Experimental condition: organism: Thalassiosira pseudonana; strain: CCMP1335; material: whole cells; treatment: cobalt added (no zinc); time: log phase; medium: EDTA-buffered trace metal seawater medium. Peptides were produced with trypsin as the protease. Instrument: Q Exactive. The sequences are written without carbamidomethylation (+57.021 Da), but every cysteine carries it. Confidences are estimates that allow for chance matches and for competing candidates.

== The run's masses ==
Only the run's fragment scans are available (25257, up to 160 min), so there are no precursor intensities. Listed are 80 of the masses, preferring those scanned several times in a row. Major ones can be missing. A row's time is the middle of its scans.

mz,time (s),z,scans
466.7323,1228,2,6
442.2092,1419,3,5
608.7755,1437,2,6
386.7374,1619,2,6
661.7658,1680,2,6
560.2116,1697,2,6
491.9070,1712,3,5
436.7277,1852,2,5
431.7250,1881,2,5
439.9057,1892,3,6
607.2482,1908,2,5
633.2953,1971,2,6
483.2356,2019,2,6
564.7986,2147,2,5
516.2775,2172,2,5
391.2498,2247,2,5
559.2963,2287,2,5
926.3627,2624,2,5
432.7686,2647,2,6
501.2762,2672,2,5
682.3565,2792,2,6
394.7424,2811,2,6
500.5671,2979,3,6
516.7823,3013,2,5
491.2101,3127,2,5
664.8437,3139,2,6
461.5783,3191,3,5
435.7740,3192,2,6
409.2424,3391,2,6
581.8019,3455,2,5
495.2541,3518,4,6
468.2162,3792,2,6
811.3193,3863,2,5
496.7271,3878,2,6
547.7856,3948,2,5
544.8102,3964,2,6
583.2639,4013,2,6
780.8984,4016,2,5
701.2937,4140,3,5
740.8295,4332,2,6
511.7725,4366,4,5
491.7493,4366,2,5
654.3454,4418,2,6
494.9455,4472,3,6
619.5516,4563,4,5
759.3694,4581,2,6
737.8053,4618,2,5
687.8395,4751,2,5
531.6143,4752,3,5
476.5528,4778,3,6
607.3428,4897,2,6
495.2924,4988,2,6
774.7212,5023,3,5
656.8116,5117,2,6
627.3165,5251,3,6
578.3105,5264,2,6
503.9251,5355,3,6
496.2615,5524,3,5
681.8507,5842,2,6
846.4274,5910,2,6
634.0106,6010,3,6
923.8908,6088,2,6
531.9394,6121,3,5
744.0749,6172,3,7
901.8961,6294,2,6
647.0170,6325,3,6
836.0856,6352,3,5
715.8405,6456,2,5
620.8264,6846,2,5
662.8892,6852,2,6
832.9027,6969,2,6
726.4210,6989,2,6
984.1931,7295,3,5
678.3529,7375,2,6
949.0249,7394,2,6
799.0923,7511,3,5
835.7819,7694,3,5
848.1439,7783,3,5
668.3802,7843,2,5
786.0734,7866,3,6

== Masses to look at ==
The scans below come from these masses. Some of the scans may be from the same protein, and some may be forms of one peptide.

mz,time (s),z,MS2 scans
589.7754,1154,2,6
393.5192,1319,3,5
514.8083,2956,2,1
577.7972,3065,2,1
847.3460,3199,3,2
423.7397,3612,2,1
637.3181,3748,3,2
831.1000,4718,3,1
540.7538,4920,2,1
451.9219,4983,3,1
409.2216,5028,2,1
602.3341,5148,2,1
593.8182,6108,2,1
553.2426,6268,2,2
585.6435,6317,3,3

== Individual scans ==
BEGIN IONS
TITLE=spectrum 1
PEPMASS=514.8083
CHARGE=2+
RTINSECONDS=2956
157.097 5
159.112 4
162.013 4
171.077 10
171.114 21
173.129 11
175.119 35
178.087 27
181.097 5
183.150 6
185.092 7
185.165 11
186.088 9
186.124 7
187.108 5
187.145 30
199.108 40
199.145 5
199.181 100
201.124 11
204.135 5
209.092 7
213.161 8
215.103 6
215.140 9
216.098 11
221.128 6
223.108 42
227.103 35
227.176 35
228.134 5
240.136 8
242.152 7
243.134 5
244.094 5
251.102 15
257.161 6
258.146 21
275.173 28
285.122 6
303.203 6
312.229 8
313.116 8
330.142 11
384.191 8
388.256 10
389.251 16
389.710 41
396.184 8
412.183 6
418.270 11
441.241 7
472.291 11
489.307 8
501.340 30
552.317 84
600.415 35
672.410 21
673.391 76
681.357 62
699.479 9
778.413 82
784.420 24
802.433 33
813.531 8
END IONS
Assignments: 275.173 [y(2) +QK]; 388.256 [y(3) +I]; 501.340 [y(4) +L]; 600.415 [y(5) +V]; 699.479 [y(6) +V]; 813.531 [y(7) +N]; 216.098 [b(3) +SGA]; 330.142 [b(4) +N]; 257.161 [y(2)-H2O]; 258.146 [y(2)-NH3]; 313.116 [b(4)-NH3]; 412.183 [b(5)-NH3]
Top hit: SGANVVLIQK (90%)
Source protein: T-complex protein 1 subunit delta (THAPSDRAFT_24084, B8C8Q4, Thalassiosira pseudonana)

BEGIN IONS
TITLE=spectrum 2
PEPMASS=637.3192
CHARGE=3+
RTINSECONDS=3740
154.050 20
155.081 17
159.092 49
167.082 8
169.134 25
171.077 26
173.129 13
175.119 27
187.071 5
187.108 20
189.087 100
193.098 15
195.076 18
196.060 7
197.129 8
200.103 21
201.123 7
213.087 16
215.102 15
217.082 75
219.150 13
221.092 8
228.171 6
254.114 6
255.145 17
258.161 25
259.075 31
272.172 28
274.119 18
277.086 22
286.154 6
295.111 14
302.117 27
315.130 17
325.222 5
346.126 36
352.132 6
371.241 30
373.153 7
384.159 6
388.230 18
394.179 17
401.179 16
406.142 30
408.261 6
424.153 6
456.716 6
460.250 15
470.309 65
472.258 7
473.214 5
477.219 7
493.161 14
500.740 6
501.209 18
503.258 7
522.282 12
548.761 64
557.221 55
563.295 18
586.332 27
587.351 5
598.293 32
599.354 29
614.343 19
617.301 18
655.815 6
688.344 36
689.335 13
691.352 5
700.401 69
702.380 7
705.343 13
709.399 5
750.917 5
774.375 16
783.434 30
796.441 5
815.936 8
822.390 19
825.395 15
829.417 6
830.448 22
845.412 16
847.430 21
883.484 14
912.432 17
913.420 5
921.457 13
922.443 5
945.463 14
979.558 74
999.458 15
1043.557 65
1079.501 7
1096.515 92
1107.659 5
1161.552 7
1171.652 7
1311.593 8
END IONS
Assignments: 175.119 [y(1) +R]; 272.172 [y(2) +P]; 371.241 [y(3) +V]; 470.309 [y(4) +V]; 599.354 [y(5) +E]; 700.401 [y(6) +T]; 847.430 [y(7) +M[Oxidation]]; 1043.557 [y(9) +PV]; 522.282 [y(9)++]; 1171.652 [y(10) +K]; 586.332 [y(10)++]; 709.399 [y(12)++ +FV]; 217.082 [b(2) +SE]; 346.126 [b(3) +E]; 493.161 [b(4) +M[Oxidation]]; 1311.593 [b(11)]; 255.145 [y(2)-NH3]; 783.434 [y(7)-CH4SO]; 979.558 [y(9)-CH4SO]; 1107.659 [y(10)-CH4SO]; 189.087 [a(2)]; 325.222 [VKP internal]; 394.179 [M[Oxidation]FV internal]; 406.142 [EM[Oxidation]F-H2O internal]; 424.153 [EM[Oxidation]F internal]; 472.258 [KPVM[Oxidation] internal]
Top hit: SEEM[Oxidation]FVKPVM[Oxidation]TEVVPR (99%)
Source protein: Uncharacterized protein (THAPSDRAFT_24346, B8LBZ8, Thalassiosira pseudonana)

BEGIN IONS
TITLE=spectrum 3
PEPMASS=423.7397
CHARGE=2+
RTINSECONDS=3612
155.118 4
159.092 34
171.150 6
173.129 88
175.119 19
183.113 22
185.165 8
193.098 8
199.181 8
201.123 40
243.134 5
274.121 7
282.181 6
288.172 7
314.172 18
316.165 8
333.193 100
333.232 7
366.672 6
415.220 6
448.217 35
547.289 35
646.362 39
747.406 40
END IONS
Assignments: 333.193 [y(2) +WK]; 448.217 [y(3) +D]; 547.289 [y(4) +V]; 646.362 [y(5) +V]; 747.406 [y(6) +T]; 201.123 [b(2) +VT]; 316.165 [y(2)-NH3]; 183.113 [b(2)-H2O]; 282.181 [b(3)-H2O]; 173.129 [a(2)]; 314.172 [VVD internal]; 415.220 [TVVD internal]; 159.092 [imm(W)]
Top hit: VTVVDWK (99%)
Source protein: Dual function enzyme: UDP-glucose 4-epimerase (GALE3, B8C6W7, Thalassiosira pseudonana)

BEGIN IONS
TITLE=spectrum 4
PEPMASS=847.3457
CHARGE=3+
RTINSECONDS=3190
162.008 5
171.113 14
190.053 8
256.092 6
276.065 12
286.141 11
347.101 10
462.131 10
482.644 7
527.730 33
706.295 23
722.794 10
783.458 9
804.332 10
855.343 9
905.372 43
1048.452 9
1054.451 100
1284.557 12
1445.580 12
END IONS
Assignments: 706.295 [y(7)]; 1054.451 [y(11)]; 527.730 [y(11)++]; 1284.557 [y(13) +TE]; 722.794 [y(14)++ +C]; 804.332 [y(15)++ +Y]; 905.372 [y(17)++ +TT]; 171.113 [b(2) +GL]; 286.141 [b(3) +D]; 276.065 [DC internal]; 347.101 [DCA internal]; 462.131 [DCAD internal]
Top hit: GLDCADVTTYCTEPGGHGECGAGR (90%)
Source protein: Uncharacterized protein (THAPSDRAFT_22349, B8BZU6, Thalassiosira pseudonana)

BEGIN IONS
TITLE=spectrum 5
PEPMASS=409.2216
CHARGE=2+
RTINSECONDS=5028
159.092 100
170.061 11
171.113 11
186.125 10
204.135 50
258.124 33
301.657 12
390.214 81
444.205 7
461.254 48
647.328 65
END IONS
Assignments: 204.135 [y(2) +GK]; 390.214 [y(3) +W]; 461.254 [y(4) +A]; 647.328 [y(5) +W]; 171.113 [b(2) +GI]; 186.125 [y(2)-H2O]; 258.124 [WA internal]; 444.205 [WAW internal]; 159.092 [imm(W)]
Top hit: GIWAWGK (99%)
Source protein: Uncharacterized protein (THAPSDRAFT_24346, B8LBZ8, Thalassiosira pseudonana)

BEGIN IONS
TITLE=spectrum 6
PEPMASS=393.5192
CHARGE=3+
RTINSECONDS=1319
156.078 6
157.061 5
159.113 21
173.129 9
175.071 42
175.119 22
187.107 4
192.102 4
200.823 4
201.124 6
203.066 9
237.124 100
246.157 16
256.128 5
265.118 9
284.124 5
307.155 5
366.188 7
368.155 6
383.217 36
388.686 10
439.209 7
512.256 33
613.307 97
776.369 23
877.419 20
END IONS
Assignments: 175.119 [y(1) +R]; 246.157 [y(2) +A]; 383.217 [y(3) +H]; 512.256 [y(4) +E]; 613.307 [y(5) +T]; 307.155 [y(5)++]; 776.369 [y(6) +Y]; 388.686 [y(6)++]; 877.419 [y(7) +T]; 439.209 [y(7)++]; 203.066 [b(2) +DS]; 366.188 [y(3)-NH3]; 284.124 [b(3)-H2O]; 175.071 [a(2)]; 159.113 [SV-CO internal]; 173.129 [VT-CO internal]; 187.107 [SV internal]; 201.124 [VT internal]; 237.124 [TY-CO internal]; 265.118 [TY internal]; 368.155 [TEH internal]
Top hit: DSVTYTEHAR (99%)
Source protein: Histone H4 (H4_2, B5YMD7, Thalassiosira pseudonana)

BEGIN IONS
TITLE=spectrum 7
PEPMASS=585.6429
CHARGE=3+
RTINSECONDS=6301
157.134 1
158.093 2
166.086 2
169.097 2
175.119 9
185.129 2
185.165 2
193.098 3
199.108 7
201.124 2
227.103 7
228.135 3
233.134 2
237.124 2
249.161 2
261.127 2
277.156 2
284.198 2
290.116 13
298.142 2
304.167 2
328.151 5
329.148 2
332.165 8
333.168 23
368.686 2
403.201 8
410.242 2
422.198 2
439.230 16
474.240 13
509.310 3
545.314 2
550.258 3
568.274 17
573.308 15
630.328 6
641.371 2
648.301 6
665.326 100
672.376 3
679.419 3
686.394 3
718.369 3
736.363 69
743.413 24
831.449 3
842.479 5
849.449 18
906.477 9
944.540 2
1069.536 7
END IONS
Assignments: 175.119 [y(1) +R]; 906.477 [y(7)]; 665.326 [b(6)]; 333.168 [b(6)++]; 736.363 [b(7) +A]; 368.686 [b(7)++]; 849.449 [b(8) +I]; 158.093 [y(1)-NH3]; 169.097 [b(2)-NH3]; 648.301 [b(6)-NH3]; 157.134 [AI-CO internal]; 185.129 [AI internal]
Top hit: GKTQSYAIFVVRDDR (55%)
Source protein: N,N-dimethylformamidase beta subunit-like C-terminal domain-containing protein (CTEN210_13505, A0AAD3D6R9, Chaetoceros tenuissimus), if the peptide is right

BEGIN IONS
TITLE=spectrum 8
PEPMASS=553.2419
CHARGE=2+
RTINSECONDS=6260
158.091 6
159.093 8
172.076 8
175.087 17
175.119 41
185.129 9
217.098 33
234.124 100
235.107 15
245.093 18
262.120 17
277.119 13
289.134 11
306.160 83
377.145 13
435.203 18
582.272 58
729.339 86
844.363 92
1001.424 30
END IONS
Assignments: 175.119 [y(1) +R]; 306.160 [y(2) +M]; 435.203 [y(3) +E]; 582.272 [y(4) +F]; 729.339 [y(5) +F]; 844.363 [y(6) +D]; 262.120 [b(2) +NF]; 377.145 [b(3) +D]; 158.091 [y(1)-NH3]; 289.134 [y(2)-NH3]; 245.093 [b(2)-NH3]; 234.124 [a(2)]; 277.119 [FE internal]
Top hit: NFDFFEMR (99%)
Source protein: Adenylosuccinate synthetase (PURA, B8C8Q6, Thalassiosira pseudonana)

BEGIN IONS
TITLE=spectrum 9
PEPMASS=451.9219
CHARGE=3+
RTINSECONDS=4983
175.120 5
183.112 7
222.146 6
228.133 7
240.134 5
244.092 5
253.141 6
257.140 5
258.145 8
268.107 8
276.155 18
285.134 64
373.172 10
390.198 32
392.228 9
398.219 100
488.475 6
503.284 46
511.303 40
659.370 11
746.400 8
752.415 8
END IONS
Assignments: 276.155 [y(2) +EK]; 390.198 [y(3) +N]; 503.284 [y(4) +L]; 659.370 [y(6) +GV]; 746.400 [y(7) +S]; 285.134 [b(2) +FH]; 398.219 [b(3) +L]; 511.303 [b(4) +L]; 752.415 [b(7) +PSG]; 258.145 [y(2)-H2O]; 373.172 [y(3)-NH3]; 257.140 [a(2)]; 228.133 [LN internal]; 244.092 [NE internal]
Top hit: FHLLPSGVLNEK (99%)
Source protein: Adenylosuccinate synthetase (PURA, B8C8Q6, Thalassiosira pseudonana)

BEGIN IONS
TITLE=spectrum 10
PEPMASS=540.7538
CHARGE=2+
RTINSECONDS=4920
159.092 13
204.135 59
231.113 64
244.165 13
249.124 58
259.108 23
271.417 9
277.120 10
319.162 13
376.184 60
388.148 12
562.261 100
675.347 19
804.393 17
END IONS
Assignments: 204.135 [y(2) +GK]; 319.162 [y(3) +D]; 376.184 [y(4) +G]; 562.261 [y(5) +W]; 675.347 [y(6) +I]; 804.393 [y(7) +E]; 277.120 [b(2) +EF]; 259.108 [b(2)-H2O]; 388.148 [b(3)-H2O]; 249.124 [a(2)]; 159.092 [imm(W)]
Top hit: EFEIWGDGK (99%)
Source protein: Dual function enzyme: UDP-glucose 4-epimerase (GALE3, B8C6W7, Thalassiosira pseudonana)

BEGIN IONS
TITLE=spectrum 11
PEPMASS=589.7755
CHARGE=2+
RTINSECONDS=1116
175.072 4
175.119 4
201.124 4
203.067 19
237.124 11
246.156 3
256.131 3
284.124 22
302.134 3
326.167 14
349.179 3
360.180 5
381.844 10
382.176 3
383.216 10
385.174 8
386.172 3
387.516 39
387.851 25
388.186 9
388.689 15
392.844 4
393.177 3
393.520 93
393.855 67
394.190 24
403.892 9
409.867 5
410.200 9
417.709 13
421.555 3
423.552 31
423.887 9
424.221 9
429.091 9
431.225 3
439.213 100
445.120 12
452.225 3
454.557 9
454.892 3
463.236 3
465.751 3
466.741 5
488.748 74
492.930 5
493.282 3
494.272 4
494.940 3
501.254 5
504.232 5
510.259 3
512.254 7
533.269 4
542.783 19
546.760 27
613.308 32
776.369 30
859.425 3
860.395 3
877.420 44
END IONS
Same neutral mass as scan 6, at another charge, but 3 min earlier. Recurring here: scan 6's y(2), y(3), y(4), y(5), y(6), y(6)++, y(7) and y(7)++.
Assignments: 175.119 [y(1) +R]; 246.156 [y(2) +A]; 383.216 [y(3) +H]; 512.254 [y(4) +E]; 613.308 [y(5) +T]; 776.369 [y(6) +Y]; 388.689 [y(6)++]; 877.420 [y(7) +T]; 439.213 [y(7)++]; 488.748 [y(8)++ +V]; 203.067 [b(2) +DS]; 302.134 [b(3) +V]; 860.395 [y(7)-NH3]; 284.124 [b(3)-H2O]; 385.174 [b(4)-H2O]; 175.072 [a(2)]; 201.124 [VT internal]
Top hit: DSVTYTEHAR (99%)
Source protein: Histone H4 (H4_2, B5YMD7, Thalassiosira pseudonana)

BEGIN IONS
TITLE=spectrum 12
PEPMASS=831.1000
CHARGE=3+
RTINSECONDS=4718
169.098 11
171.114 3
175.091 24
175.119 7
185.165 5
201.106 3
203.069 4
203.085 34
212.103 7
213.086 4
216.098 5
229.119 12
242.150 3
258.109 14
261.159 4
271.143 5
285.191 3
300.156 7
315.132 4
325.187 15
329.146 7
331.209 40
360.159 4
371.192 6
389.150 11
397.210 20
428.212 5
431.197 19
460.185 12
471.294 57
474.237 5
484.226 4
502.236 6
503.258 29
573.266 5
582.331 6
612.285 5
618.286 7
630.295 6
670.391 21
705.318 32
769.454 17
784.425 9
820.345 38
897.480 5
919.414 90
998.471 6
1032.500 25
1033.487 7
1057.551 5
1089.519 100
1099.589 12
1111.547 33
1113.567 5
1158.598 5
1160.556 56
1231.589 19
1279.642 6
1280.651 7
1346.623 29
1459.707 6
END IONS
Assignments: 471.294 [y(4)]; 670.391 [y(6) +AQ]; 769.454 [y(7) +V]; 1099.589 [y(10) +DSQ]; 998.471 [b(9)]; 1111.547 [b(10) +L]; 1279.642 [b(12) +PA]; 582.331 [y(5)-NH3]; 185.165 [a(2)]; 1280.651 [b(12) isotope]
Top hit: VLDTAVHM[Oxidation]DLPAIDSQVAQPNLK (90%)
Source protein: Uncharacterized protein (THAPSDRAFT_24346, B8LBZ8, Thalassiosira pseudonana)

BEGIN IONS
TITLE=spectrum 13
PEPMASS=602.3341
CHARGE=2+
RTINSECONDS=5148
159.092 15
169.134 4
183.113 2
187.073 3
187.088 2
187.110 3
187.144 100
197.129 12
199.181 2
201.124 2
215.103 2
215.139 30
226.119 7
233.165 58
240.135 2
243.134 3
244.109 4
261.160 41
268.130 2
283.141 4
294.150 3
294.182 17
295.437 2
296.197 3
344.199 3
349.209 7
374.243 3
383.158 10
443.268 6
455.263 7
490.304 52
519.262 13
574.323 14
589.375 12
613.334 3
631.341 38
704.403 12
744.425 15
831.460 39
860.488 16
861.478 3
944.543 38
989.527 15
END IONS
Assignments: 294.182 [y(2) +FK]; 490.304 [y(4) +PV]; 589.375 [y(5) +V]; 704.403 [y(6) +D]; 860.488 [y(8) +GV]; 989.527 [y(9) +E]; 215.139 [b(2) +TL]; 197.129 [b(2)-H2O]; 187.144 [a(2)]; 187.073 [EG internal]; 187.110 [VD-CO internal]; 215.103 [VD internal]; 243.134 [LE internal]; 296.197 [VPV internal]; 344.199 [PVF internal]; 443.268 [VPVF internal]
Top hit: TLEGVDVPVFK (99%)
Source protein: UBL3-like ubiquitin domain-containing protein (THAPSDRAFT_22488, B8C0N5, Thalassiosira pseudonana)

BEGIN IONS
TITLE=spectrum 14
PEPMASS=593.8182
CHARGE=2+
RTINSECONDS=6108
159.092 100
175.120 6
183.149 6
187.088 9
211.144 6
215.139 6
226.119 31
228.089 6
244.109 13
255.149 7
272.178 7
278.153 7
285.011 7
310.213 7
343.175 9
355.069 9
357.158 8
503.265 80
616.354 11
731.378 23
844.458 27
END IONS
Assignments: 278.153 [y(2) +MK]; 503.265 [y(4) +PQ]; 616.354 [y(5) +I]; 731.378 [y(6) +D]; 844.458 [y(7) +L]; 343.175 [b(3) +VGW]; 183.149 [IP-CO internal]; 211.144 [IP internal]; 226.119 [PQ internal]; 244.109 [GW internal]; 357.158 [PQM internal]; 159.092 [imm(W)]
Top hit: VGWLDIPQMK (99%)
Source protein: Adenylosuccinate synthetase (PURA, B8C8Q6, Thalassiosira pseudonana)

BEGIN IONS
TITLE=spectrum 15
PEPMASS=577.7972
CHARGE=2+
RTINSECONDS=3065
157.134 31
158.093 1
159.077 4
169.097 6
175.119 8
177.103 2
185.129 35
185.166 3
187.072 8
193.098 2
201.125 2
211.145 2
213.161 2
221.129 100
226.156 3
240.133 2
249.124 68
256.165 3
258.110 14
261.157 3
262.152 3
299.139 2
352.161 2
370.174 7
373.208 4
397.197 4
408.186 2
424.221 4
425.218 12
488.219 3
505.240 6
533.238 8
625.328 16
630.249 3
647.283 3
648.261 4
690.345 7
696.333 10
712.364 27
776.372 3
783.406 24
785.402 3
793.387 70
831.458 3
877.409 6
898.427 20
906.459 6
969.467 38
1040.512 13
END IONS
Assignments: 261.157 [y(2) +NK]; 424.221 [y(3) +Y]; 696.333 [y(6) +ASN]; 793.387 [y(7) +P]; 397.197 [y(7)++]; 249.124 [b(2) +TF]; 877.409 [b(8)-NH3]; 221.129 [a(2)]; 159.077 [AS internal]; 169.097 [PA internal]; 211.145 [IP internal]; 370.174 [PASN internal]; 533.238 [PASNY internal]; 647.283 [PASNYN internal]
Top hit: TFIPASNYNK (98%)
Source protein: Large ribosomal subunit protein uL13c (rpl13, A0T0Z5, Thalassiosira pseudonana)

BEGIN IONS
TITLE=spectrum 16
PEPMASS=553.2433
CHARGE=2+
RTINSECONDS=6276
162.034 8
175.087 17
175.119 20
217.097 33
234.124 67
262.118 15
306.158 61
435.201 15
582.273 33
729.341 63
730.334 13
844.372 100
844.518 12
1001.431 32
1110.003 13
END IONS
Same precursor as scan 8 and at about the same time. Recurring here: that scan's b(2), y(1), y(2), y(3), y(4), y(5) and y(6).
Assignments: 175.119 [y(1) +R]; 306.158 [y(2) +M]; 435.201 [y(3) +E]; 582.273 [y(4) +F]; 729.341 [y(5) +F]; 844.372 [y(6) +D]; 262.118 [b(2) +NF]; 234.124 [a(2)]
Top hit: NFDFFEMR (99%)
Source protein: Adenylosuccinate synthetase (PURA, B8C8Q6, Thalassiosira pseudonana)

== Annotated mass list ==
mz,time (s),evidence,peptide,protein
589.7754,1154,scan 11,DSVTYTEHAR,Histone H4 (B5YMD7)
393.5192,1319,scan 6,DSVTYTEHAR,Histone H4 (B5YMD7)
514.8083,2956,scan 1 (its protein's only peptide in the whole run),SGANVVLIQK,T-complex protein 1 subunit delta (B8C8Q4) (rests on one peptide)
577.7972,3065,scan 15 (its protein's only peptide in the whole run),TFIPASNYNK,rpl13 (rests on one peptide)
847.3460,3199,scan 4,GLDCADVTTYCTEPGGHGECGAGR,Uncharacterized protein (B8BZU6)
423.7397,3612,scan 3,VTVVDWK,GALE3
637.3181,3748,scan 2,SEEM[Oxidation]FVKPVM[Oxidation]TEVVPR,Uncharacterized protein (B8LBZ8)
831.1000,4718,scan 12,VLDTAVHM[Oxidation]DLPAIDSQVAQPNLK,Uncharacterized protein (B8LBZ8)
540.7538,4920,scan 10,EFEIWGDGK,GALE3
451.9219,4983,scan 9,FHLLPSGVLNEK,PURA
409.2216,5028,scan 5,GIWAWGK,Uncharacterized protein (B8LBZ8)
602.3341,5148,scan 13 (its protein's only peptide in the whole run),TLEGVDVPVFK,UBL3-like ubiquitin domain-containing protein (B8C0N5) (rests on one peptide)
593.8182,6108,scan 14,VGWLDIPQMK,PURA
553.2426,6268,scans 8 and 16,NFDFFEMR,PURA
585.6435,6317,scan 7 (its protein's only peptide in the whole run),GKTQSYAIFVVRDDR (uncertain),"N,N-dimethylformamidase beta subunit-like C-terminal domain-containing protein (A0AAD3D6R9), if the peptide is right (rests on one peptide)"

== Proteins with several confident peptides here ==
- Scans 2, 5 and 12: 3 peptides of Uncharacterized protein (THAPSDRAFT_24346, B8LBZ8, Thalassiosira pseudonana). These scans cover residues 192-198, 217-239 and 264-279 of its 313 residues.
- Scans 3 and 10: 2 peptides of Dual function enzyme: UDP-glucose 4-epimerase (GALE3, B8C6W7, Thalassiosira pseudonana). These scans cover residues 41-47 and 219-227 of its 363 residues.
- Scans 8, 9, 14 and 16: 3 peptides of Adenylosuccinate synthetase (PURA, B8C8Q6, Thalassiosira pseudonana). These scans cover residues 31-42, 132-139 and 286-295 of its 419 residues.